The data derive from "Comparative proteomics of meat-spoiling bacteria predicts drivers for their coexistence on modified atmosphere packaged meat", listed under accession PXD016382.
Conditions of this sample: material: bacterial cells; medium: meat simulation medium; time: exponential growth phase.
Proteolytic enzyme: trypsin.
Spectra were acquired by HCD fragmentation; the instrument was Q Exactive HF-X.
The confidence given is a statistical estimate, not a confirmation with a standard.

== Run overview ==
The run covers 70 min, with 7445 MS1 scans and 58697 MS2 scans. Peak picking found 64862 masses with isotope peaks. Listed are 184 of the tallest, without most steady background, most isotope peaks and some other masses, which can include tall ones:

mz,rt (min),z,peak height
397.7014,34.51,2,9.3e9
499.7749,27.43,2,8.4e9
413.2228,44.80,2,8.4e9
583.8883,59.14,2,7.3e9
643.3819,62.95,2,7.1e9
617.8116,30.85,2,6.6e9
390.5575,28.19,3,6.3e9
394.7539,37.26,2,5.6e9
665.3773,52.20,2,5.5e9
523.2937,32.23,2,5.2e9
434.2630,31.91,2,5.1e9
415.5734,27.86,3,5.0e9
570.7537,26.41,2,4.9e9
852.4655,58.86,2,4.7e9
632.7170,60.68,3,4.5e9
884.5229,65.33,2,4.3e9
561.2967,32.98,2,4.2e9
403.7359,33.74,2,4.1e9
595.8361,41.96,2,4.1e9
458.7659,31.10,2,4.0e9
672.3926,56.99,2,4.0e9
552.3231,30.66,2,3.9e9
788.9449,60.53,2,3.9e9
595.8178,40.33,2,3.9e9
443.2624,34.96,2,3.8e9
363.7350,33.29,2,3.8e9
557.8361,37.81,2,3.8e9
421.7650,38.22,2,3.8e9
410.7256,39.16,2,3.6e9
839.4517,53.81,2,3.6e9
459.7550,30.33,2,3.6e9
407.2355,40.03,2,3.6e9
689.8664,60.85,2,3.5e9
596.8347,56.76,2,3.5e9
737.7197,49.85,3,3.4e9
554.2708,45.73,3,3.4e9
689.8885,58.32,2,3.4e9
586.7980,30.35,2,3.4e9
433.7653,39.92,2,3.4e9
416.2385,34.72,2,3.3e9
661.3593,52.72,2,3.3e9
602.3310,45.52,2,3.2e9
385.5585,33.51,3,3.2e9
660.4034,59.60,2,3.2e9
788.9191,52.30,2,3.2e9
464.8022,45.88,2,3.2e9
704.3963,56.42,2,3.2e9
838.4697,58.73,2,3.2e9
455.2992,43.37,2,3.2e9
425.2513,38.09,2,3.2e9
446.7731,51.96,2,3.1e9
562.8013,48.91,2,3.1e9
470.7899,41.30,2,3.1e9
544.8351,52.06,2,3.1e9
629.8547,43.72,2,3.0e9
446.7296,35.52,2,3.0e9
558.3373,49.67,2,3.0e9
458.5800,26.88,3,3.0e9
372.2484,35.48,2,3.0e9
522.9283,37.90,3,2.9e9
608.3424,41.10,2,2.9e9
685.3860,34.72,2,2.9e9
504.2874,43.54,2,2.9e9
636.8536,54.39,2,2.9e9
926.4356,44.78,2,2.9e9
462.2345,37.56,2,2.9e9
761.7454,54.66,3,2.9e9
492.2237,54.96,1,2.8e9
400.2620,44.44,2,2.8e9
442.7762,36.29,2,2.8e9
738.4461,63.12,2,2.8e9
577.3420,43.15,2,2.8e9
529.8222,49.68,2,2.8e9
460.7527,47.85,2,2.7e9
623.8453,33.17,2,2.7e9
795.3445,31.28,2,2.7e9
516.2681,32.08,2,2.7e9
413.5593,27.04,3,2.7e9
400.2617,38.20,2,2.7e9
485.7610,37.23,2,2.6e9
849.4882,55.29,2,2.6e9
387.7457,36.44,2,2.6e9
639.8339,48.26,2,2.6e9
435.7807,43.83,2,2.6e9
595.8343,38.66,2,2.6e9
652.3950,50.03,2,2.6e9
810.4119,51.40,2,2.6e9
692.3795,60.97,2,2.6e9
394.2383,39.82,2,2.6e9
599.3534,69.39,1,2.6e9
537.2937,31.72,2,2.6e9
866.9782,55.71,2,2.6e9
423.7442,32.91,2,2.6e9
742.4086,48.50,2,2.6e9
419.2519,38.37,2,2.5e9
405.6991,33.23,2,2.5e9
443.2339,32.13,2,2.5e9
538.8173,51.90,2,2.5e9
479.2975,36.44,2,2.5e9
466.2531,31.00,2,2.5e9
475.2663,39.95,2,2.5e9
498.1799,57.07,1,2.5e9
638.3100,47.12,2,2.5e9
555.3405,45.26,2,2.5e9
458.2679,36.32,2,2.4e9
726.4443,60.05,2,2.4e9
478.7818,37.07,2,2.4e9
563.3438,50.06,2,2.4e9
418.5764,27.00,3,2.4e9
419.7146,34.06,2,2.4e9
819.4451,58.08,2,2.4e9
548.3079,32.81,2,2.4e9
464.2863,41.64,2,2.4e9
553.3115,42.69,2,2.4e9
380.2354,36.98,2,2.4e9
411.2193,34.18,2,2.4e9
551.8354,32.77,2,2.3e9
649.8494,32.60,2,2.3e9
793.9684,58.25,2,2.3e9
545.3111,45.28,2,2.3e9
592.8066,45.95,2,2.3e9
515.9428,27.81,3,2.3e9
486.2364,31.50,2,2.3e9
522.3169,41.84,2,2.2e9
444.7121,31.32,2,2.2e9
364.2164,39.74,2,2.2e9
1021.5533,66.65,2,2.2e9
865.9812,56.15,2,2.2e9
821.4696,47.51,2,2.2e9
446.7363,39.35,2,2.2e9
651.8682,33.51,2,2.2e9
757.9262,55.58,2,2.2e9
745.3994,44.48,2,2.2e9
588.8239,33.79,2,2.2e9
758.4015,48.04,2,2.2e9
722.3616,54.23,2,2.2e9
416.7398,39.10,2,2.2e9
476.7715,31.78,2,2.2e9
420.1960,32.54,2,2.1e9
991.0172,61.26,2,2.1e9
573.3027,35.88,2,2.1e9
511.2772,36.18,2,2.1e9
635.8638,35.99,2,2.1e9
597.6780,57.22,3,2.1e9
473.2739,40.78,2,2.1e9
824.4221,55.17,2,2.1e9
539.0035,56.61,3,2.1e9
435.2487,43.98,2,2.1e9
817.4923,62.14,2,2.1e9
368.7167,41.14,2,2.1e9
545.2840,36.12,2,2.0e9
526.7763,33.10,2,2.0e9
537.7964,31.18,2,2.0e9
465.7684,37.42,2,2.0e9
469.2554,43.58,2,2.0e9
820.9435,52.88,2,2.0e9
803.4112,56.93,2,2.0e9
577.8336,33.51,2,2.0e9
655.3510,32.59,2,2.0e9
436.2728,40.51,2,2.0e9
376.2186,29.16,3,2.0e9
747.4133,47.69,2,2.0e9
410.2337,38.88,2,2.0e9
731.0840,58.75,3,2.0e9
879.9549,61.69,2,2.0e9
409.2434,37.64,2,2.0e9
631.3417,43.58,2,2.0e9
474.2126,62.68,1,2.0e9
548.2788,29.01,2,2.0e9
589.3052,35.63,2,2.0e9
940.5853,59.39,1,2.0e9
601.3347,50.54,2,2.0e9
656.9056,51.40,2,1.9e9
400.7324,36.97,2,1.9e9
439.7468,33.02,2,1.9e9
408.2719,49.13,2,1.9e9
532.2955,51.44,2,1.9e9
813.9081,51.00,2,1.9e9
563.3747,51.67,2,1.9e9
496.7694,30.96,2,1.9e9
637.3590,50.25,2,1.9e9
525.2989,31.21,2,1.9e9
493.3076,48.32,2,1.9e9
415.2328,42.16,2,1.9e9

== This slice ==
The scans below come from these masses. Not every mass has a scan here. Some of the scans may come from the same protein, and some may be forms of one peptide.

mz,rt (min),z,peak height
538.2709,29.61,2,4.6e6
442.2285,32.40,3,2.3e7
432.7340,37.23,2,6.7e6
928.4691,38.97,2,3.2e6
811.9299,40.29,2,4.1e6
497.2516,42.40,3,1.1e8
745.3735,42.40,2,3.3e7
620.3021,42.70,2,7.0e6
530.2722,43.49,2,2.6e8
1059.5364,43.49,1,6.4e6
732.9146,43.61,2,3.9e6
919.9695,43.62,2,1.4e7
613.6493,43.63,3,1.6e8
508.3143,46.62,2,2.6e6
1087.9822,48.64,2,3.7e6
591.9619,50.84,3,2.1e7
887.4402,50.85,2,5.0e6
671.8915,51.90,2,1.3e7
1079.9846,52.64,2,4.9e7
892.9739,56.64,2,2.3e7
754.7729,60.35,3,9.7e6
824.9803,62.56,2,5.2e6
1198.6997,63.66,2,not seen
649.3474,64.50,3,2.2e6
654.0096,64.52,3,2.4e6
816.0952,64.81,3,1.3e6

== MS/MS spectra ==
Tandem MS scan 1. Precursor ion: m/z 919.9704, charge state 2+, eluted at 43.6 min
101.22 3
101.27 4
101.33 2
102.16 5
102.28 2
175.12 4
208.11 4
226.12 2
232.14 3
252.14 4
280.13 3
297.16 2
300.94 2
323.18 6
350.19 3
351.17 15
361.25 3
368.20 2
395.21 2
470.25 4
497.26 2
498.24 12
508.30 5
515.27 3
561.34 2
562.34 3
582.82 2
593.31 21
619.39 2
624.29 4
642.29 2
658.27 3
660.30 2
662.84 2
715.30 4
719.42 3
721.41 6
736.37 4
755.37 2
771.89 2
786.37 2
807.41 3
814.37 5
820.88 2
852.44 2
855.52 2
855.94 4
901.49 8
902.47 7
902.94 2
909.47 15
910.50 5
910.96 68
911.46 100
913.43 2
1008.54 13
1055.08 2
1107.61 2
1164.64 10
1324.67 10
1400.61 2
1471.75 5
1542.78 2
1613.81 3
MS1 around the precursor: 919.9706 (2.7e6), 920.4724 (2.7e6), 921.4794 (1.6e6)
Identified fragments:
* 175.12 = y1 +R
* 232.14 = y2 +G
* 395.21 = y3 +Y
* 593.31 = y5 +PT
* 721.41 = y6 +K
* 909.47 = y8 +GM
* 1008.54 = y9 +V
* 1107.61 = y10 +V
* 1164.64 = y11 +G
* 582.82 = y11²⁺
* 1324.67 = y12 +C[Carbamidomethyl]
* 662.84 = y12²⁺
* 1471.75 = y13 +F
* 736.37 = y13²⁺
* 1542.78 = y14 +A
* 771.89 = y14²⁺
* 1613.81 = y15 +A
* 807.41 = y15²⁺
* 855.94 = y16²⁺ +P
* 226.12 = b2 +QP
* 297.16 = b3 +A
* 368.20 = b4 +A
* 515.27 = b5 +F
* 208.11 = b2-H2O
* 280.13 = b3-NH3
* 350.19 = b4-H2O
* 351.17 = b4-NH3
* 497.26 = b5-H2O
* 498.24 = b5-NH3
* 658.27 = b6-NH3
* 715.30 = b7-NH3
* 814.37 = b8-NH3
* 913.43 = b9-NH3
* 910.96 = precursor-H2O²⁺
* 911.46 = precursor-NH3²⁺
Potential peptides:
* QPAAFC[Carbamidomethyl]GVVGMKPTYGR, 99%
Source protein: Glutamyl-tRNA(Gln) amidotransferase subunit A (gatA, A0A1D2L951)

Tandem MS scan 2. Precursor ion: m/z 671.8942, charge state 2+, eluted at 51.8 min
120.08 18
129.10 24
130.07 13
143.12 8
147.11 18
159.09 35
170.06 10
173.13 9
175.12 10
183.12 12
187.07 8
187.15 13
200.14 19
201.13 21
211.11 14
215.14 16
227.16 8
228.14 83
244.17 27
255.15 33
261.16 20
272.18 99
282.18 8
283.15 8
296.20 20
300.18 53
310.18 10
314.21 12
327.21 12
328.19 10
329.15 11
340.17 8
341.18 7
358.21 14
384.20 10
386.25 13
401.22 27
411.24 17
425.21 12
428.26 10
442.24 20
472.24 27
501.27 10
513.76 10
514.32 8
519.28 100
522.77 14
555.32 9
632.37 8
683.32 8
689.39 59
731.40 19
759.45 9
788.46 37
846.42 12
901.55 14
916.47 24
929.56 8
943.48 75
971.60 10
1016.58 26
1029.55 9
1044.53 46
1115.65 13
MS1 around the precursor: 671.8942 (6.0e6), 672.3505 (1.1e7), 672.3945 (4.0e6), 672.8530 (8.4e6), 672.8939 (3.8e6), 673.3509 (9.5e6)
Identified fragments:
* 147.11 = y1 +K
* 519.28 = y5
* 632.37 = y6 +I
* 689.39 = y7 +G
* 788.46 = y8 +V
* 901.55 = y9 +L
* 1016.58 = y10 +D
* 1115.65 = y11 +V
* 228.14 = b2 +LN
* 327.21 = b3 +V
* 442.24 = b4 +D
* 555.32 = b5 +L
* 129.10 = y1-H2O
* 501.27 = y5-H2O
* 211.11 = b2-NH3
* 310.18 = b3-NH3
* 425.21 = b4-NH3
* 200.14 = a2
* 328.19 = VDL internal
* 329.15 = NVD internal
Potential peptides:
* LNVDLVGIPTSSK, 99%
Source protein: High-affinity heme uptake system protein IsdE (isdE, A0A291KI21)
Likely also present: WLTPDGNWINK/2 at m/z 672.35, with y2 261.16, b2 300.18, b3 401.22, y6 731.40, y7 846.42, y8 943.48, y9 1044.53

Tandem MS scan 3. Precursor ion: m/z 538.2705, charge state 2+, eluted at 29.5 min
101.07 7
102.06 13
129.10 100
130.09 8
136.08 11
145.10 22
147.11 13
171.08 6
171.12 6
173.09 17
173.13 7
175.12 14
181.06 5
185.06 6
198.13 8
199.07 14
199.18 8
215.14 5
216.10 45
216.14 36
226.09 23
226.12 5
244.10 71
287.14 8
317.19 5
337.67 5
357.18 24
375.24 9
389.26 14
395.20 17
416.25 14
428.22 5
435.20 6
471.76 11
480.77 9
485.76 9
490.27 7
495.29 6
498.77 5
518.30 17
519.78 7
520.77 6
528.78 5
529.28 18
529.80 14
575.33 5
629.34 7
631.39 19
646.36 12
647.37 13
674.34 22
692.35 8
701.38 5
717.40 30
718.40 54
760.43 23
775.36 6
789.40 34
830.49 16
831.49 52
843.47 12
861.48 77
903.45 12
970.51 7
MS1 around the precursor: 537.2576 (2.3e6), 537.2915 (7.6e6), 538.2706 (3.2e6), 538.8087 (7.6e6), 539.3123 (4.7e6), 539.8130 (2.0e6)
Identified fragments:
* 175.12 = y1 +R
* 375.24 = y3 +LS
* 490.27 = y4 +D
* 692.35 = y5 +W[Oxidation]
* 789.40 = y6 +P
* 395.20 = y6²⁺
* 903.45 = y7 +N
* 173.09 = b2 +TA
* 287.14 = b3 +N
* 674.34 = y5-H2O
* 337.67 = y5-H2O²⁺
* 145.10 = a2
Potential peptides:
* TANPW[Oxidation]DLSR, 90%
Source protein: Glutamyl-tRNA(Gln) amidotransferase subunit A (gatA, A0A1D2L951)

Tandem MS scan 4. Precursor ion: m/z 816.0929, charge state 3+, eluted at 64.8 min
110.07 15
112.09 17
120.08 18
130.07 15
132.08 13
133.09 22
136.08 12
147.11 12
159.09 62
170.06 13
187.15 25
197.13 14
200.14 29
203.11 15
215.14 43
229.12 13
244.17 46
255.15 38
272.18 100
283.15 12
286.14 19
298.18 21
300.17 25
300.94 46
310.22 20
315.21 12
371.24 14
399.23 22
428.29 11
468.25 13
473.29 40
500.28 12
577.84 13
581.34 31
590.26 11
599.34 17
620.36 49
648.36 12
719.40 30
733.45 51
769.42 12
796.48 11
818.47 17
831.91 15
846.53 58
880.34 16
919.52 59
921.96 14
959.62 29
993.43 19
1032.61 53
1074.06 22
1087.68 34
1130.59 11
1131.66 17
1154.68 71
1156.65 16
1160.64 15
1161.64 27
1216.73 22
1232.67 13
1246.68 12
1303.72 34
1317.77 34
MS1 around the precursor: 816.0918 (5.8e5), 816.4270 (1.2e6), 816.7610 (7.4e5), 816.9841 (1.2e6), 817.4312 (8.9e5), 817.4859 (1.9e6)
Identified fragments:
* 147.11 = y1 +K
* 244.17 = y2 +P
* 315.21 = y3 +A
* 428.29 = y4 +L
* 1154.68 = y11
* 577.84 = y11²⁺
* 1074.06 = y19²⁺
* 1130.59 = y20²⁺ +L
* 590.26 = b9²⁺
* 298.18 = y3-NH3
* 272.18 = a2
* 110.07 = imm H
* 120.08 = imm F
* 136.08 = imm Y
* 159.09 = imm W
Potential peptides:
* WLDEYFMGHIPTMGQLVLAPK, 90%
Source protein: methylated-DNA--[protein]-cysteine S-methyltransferase (CNY62_05710, A0A1D2L7T7)
Likely also present: TTITEQLLLFGGAIR/2 at m/z 816.98, with b2 203.11, y5 473.29, y6 620.36, y7 733.45, y8 846.53, y9 959.62, y10 1087.68, y11 1216.73, y12 1317.77

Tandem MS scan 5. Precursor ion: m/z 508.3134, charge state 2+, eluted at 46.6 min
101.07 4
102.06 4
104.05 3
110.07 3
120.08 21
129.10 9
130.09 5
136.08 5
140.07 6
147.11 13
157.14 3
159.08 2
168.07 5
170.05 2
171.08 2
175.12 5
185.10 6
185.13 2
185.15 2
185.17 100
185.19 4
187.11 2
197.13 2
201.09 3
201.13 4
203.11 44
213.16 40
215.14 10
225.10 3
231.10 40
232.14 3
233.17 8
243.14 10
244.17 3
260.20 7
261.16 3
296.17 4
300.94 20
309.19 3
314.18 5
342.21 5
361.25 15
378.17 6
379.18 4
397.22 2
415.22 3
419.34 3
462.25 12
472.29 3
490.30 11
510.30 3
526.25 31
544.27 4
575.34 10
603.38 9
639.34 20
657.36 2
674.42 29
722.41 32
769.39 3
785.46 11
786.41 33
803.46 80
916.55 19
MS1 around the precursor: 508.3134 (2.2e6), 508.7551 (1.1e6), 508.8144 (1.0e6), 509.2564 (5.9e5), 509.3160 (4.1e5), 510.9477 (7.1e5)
Identified fragments:
* 147.11 = y1 +K
* 260.20 = y2 +L
* 361.25 = y3 +T
* 490.30 = y4 +E
* 603.38 = y5 +I
* 674.42 = y6 +A
* 803.46 = y7 +E
* 916.55 = y8 +L
* 213.16 = b2 +VL
* 342.21 = b3 +E
* 129.10 = y1-H2O
* 130.09 = y1-NH3
* 472.29 = y4-H2O
* 785.46 = y7-H2O
* 185.17 = a2
* 157.14 = AI-CO internal
* 185.13 = AI internal
* 197.13 = TL-H2O internal
* 201.09 = EA internal
* 215.14 = TL internal
* 243.14 = LE internal
* 296.17 = LEA-H2O internal
* 314.18 = LEA internal
* 415.22 = AIET internal
* 102.06 = imm E
Potential peptides:
* VLEAIETLK, 99%
Source protein: Glutamyl-tRNA(Gln) amidotransferase subunit A (gatA, A0A1D2L951)
Likely also present: TEFLFM[Oxidation]GR/2 at m/z 508.75, with y1 175.12, b2 231.10, y2 232.14, b3 378.17, y3 379.18, y4 526.25, y5 639.34, y6 786.41

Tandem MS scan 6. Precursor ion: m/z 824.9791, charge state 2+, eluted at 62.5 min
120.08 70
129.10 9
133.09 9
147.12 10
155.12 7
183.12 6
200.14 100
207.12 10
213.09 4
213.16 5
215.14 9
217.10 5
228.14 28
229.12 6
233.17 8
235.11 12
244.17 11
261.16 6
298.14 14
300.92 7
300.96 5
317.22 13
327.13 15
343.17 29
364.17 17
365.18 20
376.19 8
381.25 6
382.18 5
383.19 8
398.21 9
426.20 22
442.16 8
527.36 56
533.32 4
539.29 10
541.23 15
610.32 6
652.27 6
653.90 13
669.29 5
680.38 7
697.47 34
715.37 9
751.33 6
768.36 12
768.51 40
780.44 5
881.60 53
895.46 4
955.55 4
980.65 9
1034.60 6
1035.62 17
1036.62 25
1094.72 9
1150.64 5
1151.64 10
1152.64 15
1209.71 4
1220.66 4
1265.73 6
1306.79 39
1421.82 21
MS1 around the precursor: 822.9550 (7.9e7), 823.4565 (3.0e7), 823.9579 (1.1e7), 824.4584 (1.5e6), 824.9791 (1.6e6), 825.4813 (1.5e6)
Identified fragments:
* 147.12 = y1 +K
* 317.22 = y3 +GI
* 527.36 = y5 +PI
* 697.47 = y7 +GL
* 768.51 = y8 +A
* 881.60 = y9 +L
* 980.65 = y10 +V
* 1306.79 = y13 +PDN
* 653.90 = y13²⁺
* 1421.82 = y14 +D
* 228.14 = b2 +[Carbamidomethyl]-GI
* 343.17 = b3 +D
* 669.29 = b6 +PDN
* 768.36 = b7 +V
* 129.10 = y1-H2O
* 652.27 = b6-NH3
* 751.33 = b7-NH3
* 200.14 = a2
* 213.09 = DP internal
* 213.16 = VL internal
* 229.12 = ID internal
* 327.13 = PDN internal
* 381.25 = GLPI internal
* 426.20 = PDNV internal
* 442.16 = DPDN internal
* 539.29 = PDNVL internal
* 610.32 = PDNVLA internal
Potential peptides:
* [Carbamidomethyl]-GIDPDNVLAGLPIGIK, 50%
Source protein: Glutamyl-tRNA(Gln) amidotransferase subunit A (gatA, A0A1D2L951), if the peptide is right

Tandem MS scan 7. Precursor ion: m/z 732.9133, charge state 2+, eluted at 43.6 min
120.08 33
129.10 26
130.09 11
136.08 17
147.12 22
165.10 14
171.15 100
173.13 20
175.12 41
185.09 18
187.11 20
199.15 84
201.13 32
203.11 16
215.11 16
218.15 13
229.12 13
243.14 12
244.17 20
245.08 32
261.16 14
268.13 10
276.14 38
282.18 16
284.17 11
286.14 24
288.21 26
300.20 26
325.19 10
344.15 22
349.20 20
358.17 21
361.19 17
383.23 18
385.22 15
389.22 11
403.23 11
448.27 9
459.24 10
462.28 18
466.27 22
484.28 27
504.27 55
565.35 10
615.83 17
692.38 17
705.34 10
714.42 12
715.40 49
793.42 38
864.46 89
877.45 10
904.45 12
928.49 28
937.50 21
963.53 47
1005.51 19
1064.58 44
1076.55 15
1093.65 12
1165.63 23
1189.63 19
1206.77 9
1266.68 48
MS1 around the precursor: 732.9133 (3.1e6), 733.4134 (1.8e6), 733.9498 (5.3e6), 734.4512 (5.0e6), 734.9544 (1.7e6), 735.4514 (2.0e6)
Identified fragments:
* 147.12 = y1 +K
* 218.15 = y2 +A
* 349.20 = y3 +M
* 462.28 = y4 +I
* 692.38 = y6 +TE
* 793.42 = y7 +T
* 864.46 = y8 +A
* 963.53 = y9 +V
* 1064.58 = y10 +T
* 1165.63 = y11 +T
* 1266.68 = y12 +T
* 199.15 = b2 +VV
* 300.20 = b3 +T
* 129.10 = y1-H2O
* 130.09 = y1-NH3
* 201.13 = y2-NH3
* 282.18 = b3-H2O
* 383.23 = b4-H2O
* 484.28 = b5-H2O
* 171.15 = a2
* 185.09 = TT-H2O internal
* 203.11 = TT internal
* 243.14 = EI internal
Potential peptides:
* VVTTTVATTEIMAK, 99%
Source protein: High-affinity heme uptake system protein IsdE (isdE, A0A291KI21)

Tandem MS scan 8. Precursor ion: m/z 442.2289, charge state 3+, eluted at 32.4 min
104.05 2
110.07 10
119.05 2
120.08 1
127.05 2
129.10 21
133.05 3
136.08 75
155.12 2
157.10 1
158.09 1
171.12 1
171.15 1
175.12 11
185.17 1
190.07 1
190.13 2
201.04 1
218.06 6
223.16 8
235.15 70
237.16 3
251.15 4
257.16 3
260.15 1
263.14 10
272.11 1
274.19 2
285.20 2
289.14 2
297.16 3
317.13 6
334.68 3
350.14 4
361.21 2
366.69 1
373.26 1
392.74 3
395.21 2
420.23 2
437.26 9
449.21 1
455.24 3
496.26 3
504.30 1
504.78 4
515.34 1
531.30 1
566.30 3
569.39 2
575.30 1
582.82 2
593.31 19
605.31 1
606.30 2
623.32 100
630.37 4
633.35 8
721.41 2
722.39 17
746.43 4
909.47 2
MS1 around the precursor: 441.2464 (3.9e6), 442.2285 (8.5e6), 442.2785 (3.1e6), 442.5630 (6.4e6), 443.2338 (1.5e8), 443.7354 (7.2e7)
Compared with scan 1, this peptide measures about 514.26 Da lighter. Recurring here: that scan's y1, y3, y5, y6, y8 and y11²⁺.
Identified fragments:
* 175.12 = y1 +R
* 395.21 = y3 +YG
* 496.26 = y4 +T
* 593.31 = y5 +P
* 297.16 = y5²⁺
* 721.41 = y6 +K
* 361.21 = y6²⁺
* 909.47 = y8 +GM
* 455.24 = y8²⁺
* 504.78 = y9²⁺ +V
* 582.82 = y11²⁺ +GV
* 218.06 = b2 +C[Carbamidomethyl]G
* 317.13 = b3 +V
* 158.09 = y1-NH3
* 575.30 = y5-H2O
* 133.05 = a1
* 190.07 = a2
* 289.14 = a3
* 104.05 = imm M
* 136.08 = imm Y
Potential peptides:
* C[Carbamidomethyl]GVVGMKPTYGR, 99%
Source protein: Glutamyl-tRNA(Gln) amidotransferase subunit A (gatA, A0A1D2L951)

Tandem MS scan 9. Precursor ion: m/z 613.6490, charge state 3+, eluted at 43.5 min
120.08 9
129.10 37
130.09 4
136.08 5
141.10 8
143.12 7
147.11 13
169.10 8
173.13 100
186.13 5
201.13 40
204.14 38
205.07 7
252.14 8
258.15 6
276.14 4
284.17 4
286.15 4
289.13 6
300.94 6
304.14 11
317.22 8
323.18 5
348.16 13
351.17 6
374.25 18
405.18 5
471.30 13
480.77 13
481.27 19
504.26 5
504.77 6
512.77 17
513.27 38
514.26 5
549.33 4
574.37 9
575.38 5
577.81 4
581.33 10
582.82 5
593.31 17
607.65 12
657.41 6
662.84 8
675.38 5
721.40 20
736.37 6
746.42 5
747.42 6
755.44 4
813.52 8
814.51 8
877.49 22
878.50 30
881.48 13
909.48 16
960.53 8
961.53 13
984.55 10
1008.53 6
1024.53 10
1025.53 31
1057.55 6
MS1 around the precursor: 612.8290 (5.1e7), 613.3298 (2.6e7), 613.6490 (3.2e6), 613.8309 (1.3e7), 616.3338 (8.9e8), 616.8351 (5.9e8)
The same neutral mass as scan 1, at another charge and at about the same time. The peaks in common include scan 1's y5, y6, y8, y9, y11²⁺, y12²⁺ and y13²⁺.
Identified fragments:
* 593.31 = y5
* 721.40 = y6 +K
* 909.48 = y8 +GM
* 1008.53 = y9 +V
* 504.77 = y9²⁺
* 582.82 = y11²⁺ +GV
* 662.84 = y12²⁺ +C[Carbamidomethyl]
* 736.37 = y13²⁺ +F
* 351.17 = b4-NH3
* 607.65 = precursor-H2O³⁺
* 120.08 = imm F
* 136.08 = imm Y
Potential peptides:
* QPAAFC[Carbamidomethyl]GVVGMKPTYGR, 90%
Source protein: Glutamyl-tRNA(Gln) amidotransferase subunit A (gatA, A0A1D2L951)
Likely also present: SIM[Oxidation]GVM[Oxidation]SLGIGK/2 at m/z 612.83, with y1 147.11, b2 201.13, y2 204.14, y3 317.22, b3 348.16, y4 374.25, b4 405.18, y6 574.37, y9 877.49, y10 1024.53

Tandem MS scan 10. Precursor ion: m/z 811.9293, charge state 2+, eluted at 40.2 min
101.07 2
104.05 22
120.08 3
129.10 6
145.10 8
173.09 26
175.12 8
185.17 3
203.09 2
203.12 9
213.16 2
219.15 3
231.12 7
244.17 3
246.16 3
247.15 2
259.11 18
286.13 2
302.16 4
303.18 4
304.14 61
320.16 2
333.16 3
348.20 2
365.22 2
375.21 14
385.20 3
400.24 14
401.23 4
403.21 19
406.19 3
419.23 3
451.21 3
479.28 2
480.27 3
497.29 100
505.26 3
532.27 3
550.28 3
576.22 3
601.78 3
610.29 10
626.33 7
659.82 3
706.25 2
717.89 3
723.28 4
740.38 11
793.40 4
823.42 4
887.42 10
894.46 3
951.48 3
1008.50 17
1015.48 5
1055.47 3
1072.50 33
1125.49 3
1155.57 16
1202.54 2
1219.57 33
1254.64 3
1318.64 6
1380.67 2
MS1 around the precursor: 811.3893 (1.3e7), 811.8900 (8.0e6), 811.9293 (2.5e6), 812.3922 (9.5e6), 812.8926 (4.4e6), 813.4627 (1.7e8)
Identified fragments:
* 175.12 = y1 +R
* 793.40 = y8
* 894.46 = y9 +T
* 213.16 = b2 +VI
* 185.17 = a2
Potential peptides:
* VIGSNGSLTGYAGGVNR isolated at M+1, 30%
* VIGSN[Deamidated]GSLTGYAGGVNR, 5%
Source protein: methylated-DNA--[protein]-cysteine S-methyltransferase (CNY62_05710, A0A1D2L7T7), if the peptide is right

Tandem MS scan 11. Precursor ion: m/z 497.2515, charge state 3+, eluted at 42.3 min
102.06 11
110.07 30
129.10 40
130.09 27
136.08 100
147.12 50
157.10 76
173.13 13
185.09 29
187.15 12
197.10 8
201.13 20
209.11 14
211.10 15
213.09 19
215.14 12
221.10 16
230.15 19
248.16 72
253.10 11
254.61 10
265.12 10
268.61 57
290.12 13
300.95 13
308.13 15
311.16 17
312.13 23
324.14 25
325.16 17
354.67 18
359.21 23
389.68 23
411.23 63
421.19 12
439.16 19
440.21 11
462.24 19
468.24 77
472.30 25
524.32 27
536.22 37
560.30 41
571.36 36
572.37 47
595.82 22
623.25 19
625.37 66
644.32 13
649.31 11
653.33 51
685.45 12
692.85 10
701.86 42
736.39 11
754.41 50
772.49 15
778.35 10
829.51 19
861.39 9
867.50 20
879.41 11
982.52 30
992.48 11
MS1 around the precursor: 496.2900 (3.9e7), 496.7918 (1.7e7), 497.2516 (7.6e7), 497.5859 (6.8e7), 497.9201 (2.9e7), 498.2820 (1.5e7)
Identified fragments:
* 147.12 = y1 +K
* 248.16 = y2 +T
* 411.23 = y3 +Y
* 524.32 = y4 +L
* 625.37 = y5 +T
* 754.41 = y6 +E
* 867.50 = y7 +L
* 982.52 = y8 +D
* 560.30 = y9²⁺ +H
* 595.82 = y10²⁺ +A
* 653.33 = y11²⁺ +D
* 701.86 = y12²⁺ +P
* 468.24 = y12³⁺
* 185.09 = b2 +SP
* 254.61 = b5²⁺ +DAH
* 623.25 = b6 +D
* 312.13 = b6²⁺
* 129.10 = y1-H2O
* 130.09 = y1-NH3
* 230.15 = y2-H2O
* 736.39 = y6-H2O
* 644.32 = y11-H2O²⁺
* 692.85 = y12-H2O²⁺
* 157.10 = a2
* 187.15 = TL-CO internal
* 209.11 = AH internal
* 213.09 = PD internal
* 215.14 = TL internal
* 253.10 = HD internal
* 265.12 = YT internal
* 324.14 = DAH internal
* 421.19 = PDAH internal
* 439.16 = DAHD internal
* 536.22 = PDAHD internal
* 649.31 = PDAHDL internal
* 102.06 = imm E
* 110.07 = imm H
* 136.08 = imm Y
Potential peptides:
* SPDAHDLETLYTK, 99%
Source protein: Glutamyl-tRNA(Gln) amidotransferase subunit A (gatA, A0A1D2L951)
Likely also present: YGSIVLPSR/2 at m/z 496.29, with b2 221.10, b3 308.13, y3 359.21, y4 472.30, y5 571.36

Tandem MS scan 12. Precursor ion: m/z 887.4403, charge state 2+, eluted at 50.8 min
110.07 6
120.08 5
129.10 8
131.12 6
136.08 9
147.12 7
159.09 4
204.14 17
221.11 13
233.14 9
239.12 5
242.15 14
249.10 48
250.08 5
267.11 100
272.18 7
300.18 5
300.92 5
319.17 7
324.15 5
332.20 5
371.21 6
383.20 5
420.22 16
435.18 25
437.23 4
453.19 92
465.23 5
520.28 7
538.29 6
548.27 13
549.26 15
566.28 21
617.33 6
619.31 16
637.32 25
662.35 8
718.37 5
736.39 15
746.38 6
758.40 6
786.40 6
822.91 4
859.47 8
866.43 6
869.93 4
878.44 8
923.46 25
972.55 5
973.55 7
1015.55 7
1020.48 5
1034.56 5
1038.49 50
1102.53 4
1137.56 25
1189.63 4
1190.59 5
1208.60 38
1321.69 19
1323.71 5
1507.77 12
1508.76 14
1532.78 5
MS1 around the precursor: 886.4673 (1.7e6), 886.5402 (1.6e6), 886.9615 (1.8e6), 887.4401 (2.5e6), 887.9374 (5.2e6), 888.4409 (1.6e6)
Identified fragments:
* 147.12 = y1 +K
* 204.14 = y2 +G
* 319.17 = y3 +D
* 420.22 = y4 +T
* 549.26 = y5 +E
* 662.35 = y6 +L
* 866.43 = y8 +GF
* 923.46 = y9 +G
* 1038.49 = y10 +N[Deamidated]
* 1137.56 = y11 +V
* 1208.60 = y12 +A
* 1321.69 = y13 +I
* 1507.77 = y14 +W
* 822.91 = y15²⁺ +H
* 267.11 = b2 +EH
* 453.19 = b3 +W
* 566.28 = b4 +I
* 637.32 = b5 +A
* 736.39 = b6 +V
* 129.10 = y1-H2O
* 1020.48 = y10-H2O
* 1190.59 = y12-H2O
* 249.10 = b2-H2O
* 435.18 = b3-H2O
* 548.27 = b4-H2O
* 619.31 = b5-H2O
* 718.37 = b6-H2O
* 239.12 = a2
* 538.29 = a4
* 878.44 = precursor-H2O²⁺
* 272.18 = WI-CO internal
* 300.18 = WI internal
* 324.15 = HW internal
* 371.21 = WIA internal
* 110.07 = imm H
* 120.08 = imm F
* 159.09 = imm W
* 1508.76 = y14 M+1
Potential peptides:
* EHWIAVN[Deamidated]GGFLETDGK, 99%
Source protein: ATP synthase epsilon chain (atpC, A0A1D2LG01)

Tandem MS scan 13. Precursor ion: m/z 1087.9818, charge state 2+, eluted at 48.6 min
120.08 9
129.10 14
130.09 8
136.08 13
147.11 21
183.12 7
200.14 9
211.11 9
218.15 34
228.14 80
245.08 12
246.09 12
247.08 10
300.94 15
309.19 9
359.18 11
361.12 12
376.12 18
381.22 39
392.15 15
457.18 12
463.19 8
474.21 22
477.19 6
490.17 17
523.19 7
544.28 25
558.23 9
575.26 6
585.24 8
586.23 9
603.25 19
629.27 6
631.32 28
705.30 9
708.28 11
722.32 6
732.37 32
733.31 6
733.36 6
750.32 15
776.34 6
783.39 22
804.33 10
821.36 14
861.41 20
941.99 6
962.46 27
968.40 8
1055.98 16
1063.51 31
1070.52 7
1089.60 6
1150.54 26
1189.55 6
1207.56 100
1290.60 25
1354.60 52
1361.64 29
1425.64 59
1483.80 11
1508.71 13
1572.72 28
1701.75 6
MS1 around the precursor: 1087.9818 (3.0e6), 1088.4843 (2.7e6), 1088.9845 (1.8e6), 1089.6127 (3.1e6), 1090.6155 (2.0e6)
Identified fragments:
* 147.11 = y1 +K
* 218.15 = y2 +A
* 381.22 = y3 +Y
* 544.28 = y4 +Y
* 631.32 = y5 +S
* 732.37 = y6 +T
* 861.41 = y7 +E
* 962.46 = y8 +T
* 1063.51 = y9 +T
* 1150.54 = y10 +S
* 1207.56 = y11 +G
* 1354.60 = y12 +M[Oxidation]
* 1425.64 = y13 +A
* 1572.72 = y14 +F
* 1701.75 = y15 +E
* 228.14 = b2 +LN
* 359.18 = b3 +M
* 474.21 = b4 +D
* 603.25 = b5 +E
* 750.32 = b6 +F
* 821.36 = b7 +A
* 968.40 = b8 +M[Oxidation]
* 129.10 = y1-H2O
* 130.09 = y1-NH3
* 1189.55 = y11-H2O
* 1290.60 = y12-CH4SO
* 1361.64 = y13-CH4SO
* 1508.71 = y14-CH4SO
* 211.11 = b2-NH3
* 457.18 = b4-NH3
* 585.24 = b5-H2O
* 586.23 = b5-NH3
* 804.33 = b7-NH3
* 200.14 = a2
* 575.26 = a5
* 1055.98 = precursor-CH4SO²⁺
* 245.08 = DE internal
* 246.09 = NM internal
* 247.08 = MD internal
* 361.12 = NMD internal
* 376.12 = MDE internal
* 392.15 = DEF internal
* 463.19 = DEFA internal
* 490.17 = NMDE internal
* 523.19 = MDEF internal
* 120.08 = imm F
* 136.08 = imm Y
Potential peptides:
* LNMDEFAM[Oxidation]GSTTETSYYAK, 99%
Source protein: Glutamyl-tRNA(Gln) amidotransferase subunit A (gatA, A0A1D2L951)

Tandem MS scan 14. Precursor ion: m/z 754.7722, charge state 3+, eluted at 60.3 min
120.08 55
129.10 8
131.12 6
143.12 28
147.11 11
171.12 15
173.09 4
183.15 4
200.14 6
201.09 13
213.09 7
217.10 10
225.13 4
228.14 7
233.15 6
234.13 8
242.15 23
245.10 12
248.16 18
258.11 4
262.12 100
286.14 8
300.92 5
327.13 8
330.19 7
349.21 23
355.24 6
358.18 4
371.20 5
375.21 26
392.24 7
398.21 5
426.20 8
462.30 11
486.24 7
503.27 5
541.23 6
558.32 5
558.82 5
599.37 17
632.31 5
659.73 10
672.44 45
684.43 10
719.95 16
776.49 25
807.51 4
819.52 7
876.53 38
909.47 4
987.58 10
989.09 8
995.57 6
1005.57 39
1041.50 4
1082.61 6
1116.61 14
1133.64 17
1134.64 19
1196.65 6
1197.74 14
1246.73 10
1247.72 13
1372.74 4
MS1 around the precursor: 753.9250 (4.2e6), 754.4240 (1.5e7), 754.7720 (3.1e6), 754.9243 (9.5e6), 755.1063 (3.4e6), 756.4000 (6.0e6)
Identified fragments:
* 147.11 = y1 +K
* 248.16 = y2 +T
* 1197.74 = y11
* 599.37 = y11²⁺
* 684.43 = y13²⁺ +GL
* 719.95 = y14²⁺ +A
* 776.49 = y15²⁺ +L
* 989.09 = y19²⁺
* 659.73 = y19³⁺
* 171.12 = b2 +GI
* 286.14 = b3 +D
* 129.10 = y1-H2O
* 143.12 = a2
* 242.15 = LAG internal
* 327.13 = PDN internal
* 355.24 = LAGL internal
* 358.18 = KDN internal
* 426.20 = PDNV internal
Potential peptides:
* GIDPDNVLAGLPIGIKDNIVTK, 90%
Source protein: Glutamyl-tRNA(Gln) amidotransferase subunit A (gatA, A0A1D2L951)
Likely also present: FNLQEGFPLLTTK/2 at m/z 754.42, with b2 262.12, y3 349.21, b3 375.21, y4 462.30, b4 503.27, b5 632.31, y6 672.44, y8 876.53, y9 1005.57, y10 1133.64, y11 1246.73

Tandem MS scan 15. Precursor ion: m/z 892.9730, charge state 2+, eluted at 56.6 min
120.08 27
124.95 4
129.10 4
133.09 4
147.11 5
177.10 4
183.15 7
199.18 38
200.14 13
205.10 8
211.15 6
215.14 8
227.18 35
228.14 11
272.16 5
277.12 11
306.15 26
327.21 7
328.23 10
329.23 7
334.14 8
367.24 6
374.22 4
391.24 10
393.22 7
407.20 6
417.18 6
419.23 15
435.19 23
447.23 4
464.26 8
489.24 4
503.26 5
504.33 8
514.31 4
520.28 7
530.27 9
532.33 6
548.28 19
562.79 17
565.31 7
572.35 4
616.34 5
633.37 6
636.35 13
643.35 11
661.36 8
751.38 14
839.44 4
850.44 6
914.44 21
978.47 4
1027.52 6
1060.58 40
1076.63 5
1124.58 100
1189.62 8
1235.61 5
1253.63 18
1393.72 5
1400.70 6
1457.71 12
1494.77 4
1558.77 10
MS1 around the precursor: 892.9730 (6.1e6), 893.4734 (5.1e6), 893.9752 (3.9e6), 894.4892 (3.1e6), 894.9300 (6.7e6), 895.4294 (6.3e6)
Identified fragments:
* 147.11 = y1 +K
* 393.22 = y3 +M[Oxidation]V
* 464.26 = y4 +A
* 565.31 = y5 +T
* 636.35 = y6 +A
* 751.38 = y7 +D
* 914.44 = y8 +Y
* 1027.52 = y9 +I
* 1124.58 = y10 +P
* 562.79 = y10²⁺
* 1253.63 = y11 +E
* 1400.70 = y12 +F
* 1457.71 = y13 +G
* 1558.77 = y14 +T
* 227.18 = b2 +IL
* 328.23 = b3 +T
* 532.33 = b5 +GF
* 661.36 = b6 +E
* 129.10 = y1-H2O
* 447.23 = y4-NH3
* 548.28 = y5-NH3
* 572.35 = y6-CH4SO
* 850.44 = y8-CH4SO
* 1060.58 = y10-CH4SO
* 1189.62 = y11-CH4SO
* 1235.61 = y11-H2O
* 1393.72 = y13-CH4SO
* 1494.77 = y14-CH4SO
* 367.24 = b4-H2O
* 514.31 = b5-H2O
* 643.35 = b6-H2O
* 199.18 = a2
* 504.33 = a5
* 633.37 = a6
* 177.10 = GF-CO internal
* 183.15 = PI-CO internal
* 205.10 = GF internal
* 211.15 = PI internal
* 215.14 = LT internal
* 272.16 = LTG internal
* 277.12 = FE internal
* 306.15 = TGF internal
* 334.14 = GFE internal
* 374.22 = PIY internal
* 419.23 = LTGF internal
* 435.19 = TGFE internal
* 489.24 = PIYD internal
* 503.26 = EPIY internal
* 120.08 = imm F
Potential peptides:
* ILTGFEPIYDATAM[Oxidation]VK, 99%
Source protein: Glutamyl-tRNA(Gln) amidotransferase subunit A (gatA, A0A1D2L951)

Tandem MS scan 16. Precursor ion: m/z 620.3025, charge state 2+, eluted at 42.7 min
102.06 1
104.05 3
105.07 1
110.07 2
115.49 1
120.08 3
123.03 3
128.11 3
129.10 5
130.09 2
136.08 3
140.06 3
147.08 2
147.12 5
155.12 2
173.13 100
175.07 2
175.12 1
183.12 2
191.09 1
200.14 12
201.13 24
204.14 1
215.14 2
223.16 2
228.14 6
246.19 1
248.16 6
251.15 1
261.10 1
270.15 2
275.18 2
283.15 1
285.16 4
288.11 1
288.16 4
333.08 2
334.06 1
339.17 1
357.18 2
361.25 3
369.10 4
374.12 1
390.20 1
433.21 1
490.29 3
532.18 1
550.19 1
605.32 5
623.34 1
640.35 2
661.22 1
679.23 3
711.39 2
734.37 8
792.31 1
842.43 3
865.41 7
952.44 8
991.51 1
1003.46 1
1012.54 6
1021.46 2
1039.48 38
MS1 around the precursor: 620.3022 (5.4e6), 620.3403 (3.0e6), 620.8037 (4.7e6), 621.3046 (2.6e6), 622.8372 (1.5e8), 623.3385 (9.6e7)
Identified fragments:
* 147.12 = y1 +K
* 248.16 = y2 +T
* 361.25 = y3 +I
* 490.29 = y4 +E
* 605.32 = y5 +D
* 734.37 = y6 +E
* 865.41 = y7 +M
* 433.21 = y7²⁺
* 952.44 = y8 +S
* 1039.48 = y9 +S
* 201.13 = b2 +SI
* 288.16 = b3 +S
* 129.10 = y1-H2O
* 130.09 = y1-NH3
* 1021.46 = y9-H2O
* 183.12 = b2-H2O
* 270.15 = b3-H2O
* 357.18 = b4-H2O
* 173.13 = a2
* 147.08 = SS-CO internal
* 175.07 = SS internal
* 215.14 = IT internal
* 261.10 = ME internal
* 374.12 = EDE internal
* 102.06 = imm E
* 104.05 = imm M
Potential peptides:
* SISSMEDEITK, 99%
Source protein: High-affinity heme uptake system protein IsdE (isdE, A0A291KI21)
Likely also present: NIGIMAHIDAGK/2 at m/z 620.34, with y2 204.14, b2 228.14, y3 275.18, b3 285.16, y4 390.20, y6 640.35, y7 711.39, y8 842.43, y10 1012.54

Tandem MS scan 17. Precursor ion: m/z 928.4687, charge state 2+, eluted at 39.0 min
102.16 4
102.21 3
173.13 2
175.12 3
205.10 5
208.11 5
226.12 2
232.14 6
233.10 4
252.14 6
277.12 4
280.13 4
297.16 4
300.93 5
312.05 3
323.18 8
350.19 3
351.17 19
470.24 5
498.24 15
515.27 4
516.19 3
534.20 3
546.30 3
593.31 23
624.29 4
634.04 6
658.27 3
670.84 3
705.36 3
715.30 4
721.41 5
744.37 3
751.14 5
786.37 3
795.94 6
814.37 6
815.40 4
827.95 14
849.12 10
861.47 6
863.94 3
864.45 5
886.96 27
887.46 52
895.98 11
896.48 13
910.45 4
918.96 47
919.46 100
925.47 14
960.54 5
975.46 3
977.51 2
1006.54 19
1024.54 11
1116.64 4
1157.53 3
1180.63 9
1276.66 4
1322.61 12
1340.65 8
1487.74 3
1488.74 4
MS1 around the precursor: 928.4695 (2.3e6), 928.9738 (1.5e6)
Identified fragments:
* 175.12 = y1 +R
* 232.14 = y2 +G
* 593.31 = y5 +PTY
* 721.41 = y6 +K
* 925.47 = y8 +GM[Oxidation]
* 1024.54 = y9 +V
* 1180.63 = y11 +GV
* 1340.65 = y12 +C[Carbamidomethyl]
* 670.84 = y12²⁺
* 1487.74 = y13 +F
* 744.37 = y13²⁺
* 863.94 = y16²⁺ +PAA
* 226.12 = b2 +QP
* 297.16 = b3 +A
* 515.27 = b5 +AF
* 861.47 = y8-CH4SO
* 960.54 = y9-CH4SO
* 1006.54 = y9-H2O
* 1116.64 = y11-CH4SO
* 1276.66 = y12-CH4SO
* 208.11 = b2-H2O
* 280.13 = b3-NH3
* 350.19 = b4-H2O
* 351.17 = b4-NH3
* 498.24 = b5-NH3
* 658.27 = b6-NH3
* 715.30 = b7-NH3
* 814.37 = b8-NH3
* 918.96 = precursor-H2O²⁺
* 919.46 = precursor-NH3²⁺
* 1488.74 = y13 M+1
Potential peptides:
* QPAAFC[Carbamidomethyl]GVVGM[Oxidation]KPTYGR isolated at M+1, 99%
Source protein: Glutamyl-tRNA(Gln) amidotransferase subunit A (gatA, A0A1D2L951)

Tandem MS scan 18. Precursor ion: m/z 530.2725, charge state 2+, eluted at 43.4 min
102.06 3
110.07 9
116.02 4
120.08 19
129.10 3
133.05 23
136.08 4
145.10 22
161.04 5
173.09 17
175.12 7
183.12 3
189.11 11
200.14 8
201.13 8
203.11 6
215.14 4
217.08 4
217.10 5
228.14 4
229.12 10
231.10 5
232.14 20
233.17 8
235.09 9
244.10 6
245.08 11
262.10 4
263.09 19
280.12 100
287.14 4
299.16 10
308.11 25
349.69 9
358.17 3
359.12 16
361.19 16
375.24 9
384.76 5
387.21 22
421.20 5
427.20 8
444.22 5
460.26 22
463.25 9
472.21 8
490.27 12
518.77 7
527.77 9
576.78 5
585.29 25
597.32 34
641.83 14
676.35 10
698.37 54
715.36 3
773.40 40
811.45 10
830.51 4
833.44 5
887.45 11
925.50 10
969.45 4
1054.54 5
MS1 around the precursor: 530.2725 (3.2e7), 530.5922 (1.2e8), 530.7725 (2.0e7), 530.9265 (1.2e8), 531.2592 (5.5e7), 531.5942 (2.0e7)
Against scan 3, this peptide measures about 16.00 Da lighter. The peaks in common include scan 3's b2, b3, y1, y3 and y4. Shifted by that mass, divided by the ion's charge: that scan's y5 to 676.35, y6 to 773.40, y6²⁺ to 387.21, y7 to 887.45.
Identified fragments:
* 175.12 = y1 +R
* 375.24 = y3 +LS
* 490.27 = y4 +D
* 676.35 = y5 +W
* 773.40 = y6 +P
* 387.21 = y6²⁺
* 887.45 = y7 +N
* 173.09 = b2 +TA
* 287.14 = b3 +N
* 145.10 = a2
Potential peptides:
* TANPWDLSR, 99%
Source protein: Glutamyl-tRNA(Gln) amidotransferase subunit A (gatA, A0A1D2L951)
Likely also present: C[Carbamidomethyl]FIDENITHVEGR/3 at m/z 530.59, with y2 232.14, b2 308.11, y3 361.19, b3 421.20, y4 460.26, y5 597.32, y6 698.37, y7 811.45, y8 925.50, y9 1054.54

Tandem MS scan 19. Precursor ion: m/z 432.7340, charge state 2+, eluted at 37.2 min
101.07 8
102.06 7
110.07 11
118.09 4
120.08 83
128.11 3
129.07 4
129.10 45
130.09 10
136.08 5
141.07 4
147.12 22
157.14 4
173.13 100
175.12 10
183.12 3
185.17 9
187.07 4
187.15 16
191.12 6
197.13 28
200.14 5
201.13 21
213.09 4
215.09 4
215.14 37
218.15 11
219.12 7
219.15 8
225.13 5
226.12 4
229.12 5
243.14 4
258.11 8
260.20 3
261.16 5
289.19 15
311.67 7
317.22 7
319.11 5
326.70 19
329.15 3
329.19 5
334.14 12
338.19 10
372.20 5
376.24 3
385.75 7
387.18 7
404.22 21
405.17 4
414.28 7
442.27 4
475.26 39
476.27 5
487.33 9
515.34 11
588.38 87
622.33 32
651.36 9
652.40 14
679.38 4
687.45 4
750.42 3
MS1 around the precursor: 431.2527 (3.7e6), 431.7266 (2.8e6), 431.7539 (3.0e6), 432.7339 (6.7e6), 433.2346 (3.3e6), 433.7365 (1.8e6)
Identified fragments:
* 147.12 = y1 +K
* 218.15 = y2 +A
* 289.19 = y3 +A
* 404.22 = y4 +D
* 475.26 = y5 +A
* 622.33 = y6 +F
* 311.67 = y6²⁺
* 243.14 = b2 +EL
* 129.10 = y1-H2O
* 130.09 = y1-NH3
* 200.14 = y2-H2O
* 201.13 = y2-NH3
* 225.13 = b2-H2O
* 372.20 = b3-H2O
* 102.06 = a1
* 215.14 = a2
* 258.11 = ADA internal
* 329.15 = ADAA internal
* 334.14 = FAD internal
* 120.08 = imm F
Potential peptides:
* ELFADAAK, 99%
Source protein: MFS transporter (CNY62_11115, A0A1D2KWD8)

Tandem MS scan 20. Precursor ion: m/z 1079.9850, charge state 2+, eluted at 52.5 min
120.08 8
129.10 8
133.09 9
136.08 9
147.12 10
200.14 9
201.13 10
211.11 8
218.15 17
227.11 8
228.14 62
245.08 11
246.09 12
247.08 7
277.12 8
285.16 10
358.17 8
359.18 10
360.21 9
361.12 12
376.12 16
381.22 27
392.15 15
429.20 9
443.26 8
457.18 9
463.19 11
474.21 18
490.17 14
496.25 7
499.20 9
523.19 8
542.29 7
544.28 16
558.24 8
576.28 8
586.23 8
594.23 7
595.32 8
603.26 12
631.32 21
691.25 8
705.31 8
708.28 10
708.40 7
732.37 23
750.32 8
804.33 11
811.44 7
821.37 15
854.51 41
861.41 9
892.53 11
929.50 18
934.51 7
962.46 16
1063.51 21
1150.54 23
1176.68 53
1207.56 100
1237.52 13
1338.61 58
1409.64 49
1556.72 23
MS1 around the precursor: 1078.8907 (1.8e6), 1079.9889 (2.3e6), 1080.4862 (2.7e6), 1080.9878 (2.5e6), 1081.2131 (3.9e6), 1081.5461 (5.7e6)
Against scan 13, the neutral mass is about 15.99 Da lighter. The peaks in common include that scan's y4, y5, y6, y7, y8, y9, y10 and y11. Shifted by that mass: scan 13's y12 to 1338.61, y13 to 1409.64, y14 to 1556.72.
Identified fragments:
* 147.12 = y1 +K
* 218.15 = y2 +A
* 381.22 = y3 +Y
* 544.28 = y4 +Y
* 631.32 = y5 +S
* 732.37 = y6 +T
* 861.41 = y7 +E
* 962.46 = y8 +T
* 1063.51 = y9 +T
* 1150.54 = y10 +S
* 1207.56 = y11 +G
* 1338.61 = y12 +M
* 1409.64 = y13 +A
* 1556.72 = y14 +F
* 228.14 = b2 +LN
* 359.18 = b3 +M
* 474.21 = b4 +D
* 603.26 = b5 +E
* 750.32 = b6 +F
* 821.37 = b7 +A
* 129.10 = y1-H2O
* 201.13 = y2-NH3
* 211.11 = b2-NH3
* 457.18 = b4-NH3
* 586.23 = b5-NH3
* 804.33 = b7-NH3
* 200.14 = a2
* 245.08 = DE internal
* 246.09 = NM internal
* 247.08 = MD internal
* 277.12 = EF internal
* 361.12 = NMD internal
* 376.12 = MDE internal
* 392.15 = DEF internal
* 463.19 = DEFA internal
* 490.17 = NMDE internal
* 523.19 = MDEF internal
* 120.08 = imm F
* 136.08 = imm Y
Potential peptides:
* LNMDEFAMGSTTETSYYAK, 99%
Source protein: Glutamyl-tRNA(Gln) amidotransferase subunit A (gatA, A0A1D2L951)

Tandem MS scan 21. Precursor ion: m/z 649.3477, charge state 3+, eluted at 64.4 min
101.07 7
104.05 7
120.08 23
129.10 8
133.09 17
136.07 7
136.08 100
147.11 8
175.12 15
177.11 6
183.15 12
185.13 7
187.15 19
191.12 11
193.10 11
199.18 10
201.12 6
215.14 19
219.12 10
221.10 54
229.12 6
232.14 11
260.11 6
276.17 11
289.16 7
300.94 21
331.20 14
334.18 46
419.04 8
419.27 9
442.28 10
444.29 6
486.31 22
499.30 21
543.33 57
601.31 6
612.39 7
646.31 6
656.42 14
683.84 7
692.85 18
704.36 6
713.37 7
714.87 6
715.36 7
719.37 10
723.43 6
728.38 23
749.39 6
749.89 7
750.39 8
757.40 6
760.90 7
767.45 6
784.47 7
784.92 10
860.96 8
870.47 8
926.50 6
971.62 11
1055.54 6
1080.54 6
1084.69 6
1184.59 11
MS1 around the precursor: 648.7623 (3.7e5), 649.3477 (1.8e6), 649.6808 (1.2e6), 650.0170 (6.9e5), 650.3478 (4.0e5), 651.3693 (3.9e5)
Identified fragments:
* 175.12 = y1 +R
* 276.17 = y2 +T
* 486.31 = y4 +PI
* 543.33 = y5 +G
* 656.42 = y6 +I
* 784.47 = y7 +Q
* 714.87 = y13²⁺
* 750.39 = y14²⁺ +A
* 221.10 = b2 +YG
* 334.18 = b3 +L
* 767.45 = y7-NH3
* 193.10 = a2
* 185.13 = IA internal
* 187.15 = IT-CO internal
* 191.12 = AF-CO internal
* 201.12 = SL internal
* 215.14 = IT internal
* 219.12 = AF internal
* 101.07 = imm Q
* 120.08 = imm F
* 136.08 = imm Y
* 715.36 = y13²⁺ M+1
Potential peptides:
* YGLIAFASSLDQIGPITR and an aluminium ion in place of three protons (+23.958 Da), position not fixed by the fragments, 90%
Source protein: Glutamyl-tRNA(Gln) amidotransferase subunit A (gatA, A0A1D2L951)

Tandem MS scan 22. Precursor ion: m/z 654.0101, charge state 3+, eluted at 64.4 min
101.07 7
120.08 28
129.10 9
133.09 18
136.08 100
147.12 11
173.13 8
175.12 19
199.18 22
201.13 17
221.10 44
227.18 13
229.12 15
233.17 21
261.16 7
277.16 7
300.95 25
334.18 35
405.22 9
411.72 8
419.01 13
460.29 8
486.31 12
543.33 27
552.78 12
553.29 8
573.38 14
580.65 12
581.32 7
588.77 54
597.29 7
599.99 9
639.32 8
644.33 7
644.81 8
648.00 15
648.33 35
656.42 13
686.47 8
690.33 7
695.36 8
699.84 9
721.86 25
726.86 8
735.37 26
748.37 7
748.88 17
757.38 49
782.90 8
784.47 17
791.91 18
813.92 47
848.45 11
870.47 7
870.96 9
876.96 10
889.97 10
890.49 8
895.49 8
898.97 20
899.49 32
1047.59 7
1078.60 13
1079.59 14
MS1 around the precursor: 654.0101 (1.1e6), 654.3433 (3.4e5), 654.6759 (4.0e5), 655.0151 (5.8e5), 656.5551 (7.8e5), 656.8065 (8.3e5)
Against scan 21, this peptide measures about 13.99 Da heavier. Recurring here: that scan's b2, b3, y1, y4, y5, y6 and y7. Moved by the same mass, divided by the ion's charge: that scan's y13²⁺ to 721.86, y14²⁺ to 757.38.
Identified fragments:
* 175.12 = y1 +R
* 486.31 = y4 +PIT
* 543.33 = y5 +G
* 656.42 = y6 +I
* 784.47 = y7 +Q
* 721.86 = y13²⁺
* 757.38 = y14²⁺ +A
* 813.92 = y15²⁺ +I
* 870.47 = y16²⁺ +L
* 580.65 = y16³⁺
* 898.97 = y17²⁺ +G
* 221.10 = b2 +YG
* 334.18 = b3 +L
* 639.32 = y12-H2O²⁺
* 748.37 = y14-H2O²⁺
* 748.88 = y14-NH3²⁺
* 889.97 = y17-H2O²⁺
* 648.00 = precursor-H2O³⁺
* 648.33 = precursor-NH3³⁺
* 173.13 = SL-CO internal
* 199.18 = LI-CO internal
* 201.13 = SL internal
* 227.18 = LI internal
* 101.07 = imm Q
* 120.08 = imm F
* 136.08 = imm Y
* 870.96 = y16²⁺ M+1
Potential peptides:
* YGLIAFASSLDQIGPITR + a calcium ion in place of two protons (+37.947 Da) (site open), 90%
Source protein: Glutamyl-tRNA(Gln) amidotransferase subunit A (gatA, A0A1D2L951)

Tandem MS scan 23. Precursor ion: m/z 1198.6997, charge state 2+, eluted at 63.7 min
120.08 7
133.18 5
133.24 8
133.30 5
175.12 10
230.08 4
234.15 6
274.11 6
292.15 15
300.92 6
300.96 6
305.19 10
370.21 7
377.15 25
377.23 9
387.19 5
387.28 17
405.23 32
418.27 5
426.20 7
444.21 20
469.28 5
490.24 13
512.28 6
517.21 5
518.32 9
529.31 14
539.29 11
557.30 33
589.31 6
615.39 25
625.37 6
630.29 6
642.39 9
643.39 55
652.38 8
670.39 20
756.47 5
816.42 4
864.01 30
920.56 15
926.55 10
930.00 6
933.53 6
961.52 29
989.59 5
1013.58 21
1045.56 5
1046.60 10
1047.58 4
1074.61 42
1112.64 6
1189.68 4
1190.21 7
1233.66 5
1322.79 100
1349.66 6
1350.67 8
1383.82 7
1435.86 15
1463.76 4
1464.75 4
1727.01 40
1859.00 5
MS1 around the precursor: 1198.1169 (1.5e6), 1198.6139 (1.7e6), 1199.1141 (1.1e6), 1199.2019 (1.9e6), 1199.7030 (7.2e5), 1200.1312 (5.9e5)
Identified fragments:
* 175.12 = y1 +R
* 387.28 = y3 +IV
* 615.39 = y5 +ID
* 926.55 = y8 +PVD
* 1013.58 = y9 +S
* 1112.64 = y10 +V
* 1322.79 = y12 +PL
* 1435.86 = y13 +I
* 1727.01 = y16 +PGH
* 864.01 = y16²⁺
* 920.56 = y17²⁺ +L
* 274.11 = b3 +SGE
* 387.19 = b4 +L
* 444.21 = b5 +G
* 557.30 = b6 +I
* 670.39 = b7 +L
* 961.52 = b10 +PGH
* 1074.61 = b11 +I
* 1383.82 = b14 +PLV
* 426.20 = b5-H2O
* 539.29 = b6-H2O
* 652.38 = b7-H2O
* 529.31 = a6
* 642.39 = a7
* 933.53 = a10
* 1189.68 = precursor-H2O²⁺
* 292.15 = PGH internal
* 405.23 = LPGH internal
Potential peptides:
* SGELGILPGHIPLVSPVDIDIVR, 99%
Source protein: ATP synthase epsilon chain (atpC, A0A1D2LG01)
Likely also present: NDFLVSAWLGTM[Oxidation]GC[Carbamidomethyl]ALPGAIASK/2 at m/z 1198.11, with b2 230.08, y2 234.15, y3 305.19, b3 377.15, y4 418.27, b4 490.24, b5 589.31, y7 643.39, y8 756.47

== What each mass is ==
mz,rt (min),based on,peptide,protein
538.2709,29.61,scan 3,TANPW[Oxidation]DLSR,gatA
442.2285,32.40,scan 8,C[Carbamidomethyl]GVVGMKPTYGR,gatA
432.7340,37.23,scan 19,ELFADAAK,MFS transporter (A0A1D2KWD8)
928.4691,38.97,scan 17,QPAAFC[Carbamidomethyl]GVVGM[Oxidation]KPTYGR isolated at M+1,gatA
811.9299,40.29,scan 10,VIGSNGSLTGYAGGVNR isolated at M+1 (only a guess),"methylated-DNA--[protein]-cysteine S-methyltransferase (A0A1D2L7T7), if the peptide is right"
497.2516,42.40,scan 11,SPDAHDLETLYTK,gatA
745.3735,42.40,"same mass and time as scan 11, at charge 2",SPDAHDLETLYTK,gatA
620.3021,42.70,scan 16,SISSMEDEITK,isdE
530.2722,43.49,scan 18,TANPWDLSR,gatA
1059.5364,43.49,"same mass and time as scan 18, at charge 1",TANPWDLSR,gatA
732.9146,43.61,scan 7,VVTTTVATTEIMAK,isdE
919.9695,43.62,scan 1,QPAAFC[Carbamidomethyl]GVVGMKPTYGR,gatA
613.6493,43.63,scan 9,QPAAFC[Carbamidomethyl]GVVGMKPTYGR,gatA
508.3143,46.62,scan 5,VLEAIETLK,gatA
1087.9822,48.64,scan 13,LNMDEFAM[Oxidation]GSTTETSYYAK,gatA
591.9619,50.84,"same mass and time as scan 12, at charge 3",EHWIAVN[Deamidated]GGFLETDGK,atpC
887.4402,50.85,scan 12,EHWIAVN[Deamidated]GGFLETDGK,atpC
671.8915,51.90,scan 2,LNVDLVGIPTSSK,isdE
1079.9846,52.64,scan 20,LNMDEFAMGSTTETSYYAK,gatA
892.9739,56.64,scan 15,ILTGFEPIYDATAM[Oxidation]VK,gatA
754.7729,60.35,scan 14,GIDPDNVLAGLPIGIKDNIVTK,gatA
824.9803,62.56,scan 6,[Carbamidomethyl]-GIDPDNVLAGLPIGIK (uncertain),"gatA, if the peptide is right"
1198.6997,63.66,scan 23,SGELGILPGHIPLVSPVDIDIVR,atpC
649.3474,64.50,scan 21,YGLIAFASSLDQIGPITR with an aluminium ion in place of three protons (+23.958 Da) (unlocalised),gatA
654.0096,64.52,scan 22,YGLIAFASSLDQIGPITR with a calcium ion in place of two protons (+37.947 Da) (unlocalised),gatA
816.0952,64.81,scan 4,WLDEYFMGHIPTMGQLVLAPK,methylated-DNA--[protein]-cysteine S-methyltransferase (A0A1D2L7T7)

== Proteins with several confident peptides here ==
- Scans 1, 3, 5, 8, 9, 11, 13, 14, 15, 17, 18, 20, 21 and 22: 9 peptides of Glutamyl-tRNA(Gln) amidotransferase subunit A (gatA, A0A1D2L951). These scans cover residues 62-83, 93-108, 120-147, 179-195, 199-216, 278-286 and 331-343 of its 483 residues. Scan 6 may belong here too.
- Scans 2, 7 and 16: 3 peptides of High-affinity heme uptake system protein IsdE (isdE, A0A291KI21). These scans cover residues 53-79 and 138-148 of its 306 residues.
- Scans 12 and 23: 2 peptides of ATP synthase epsilon chain (atpC, A0A1D2LG01). These scans cover residues 29-51 and 59-74 of its 135 residues.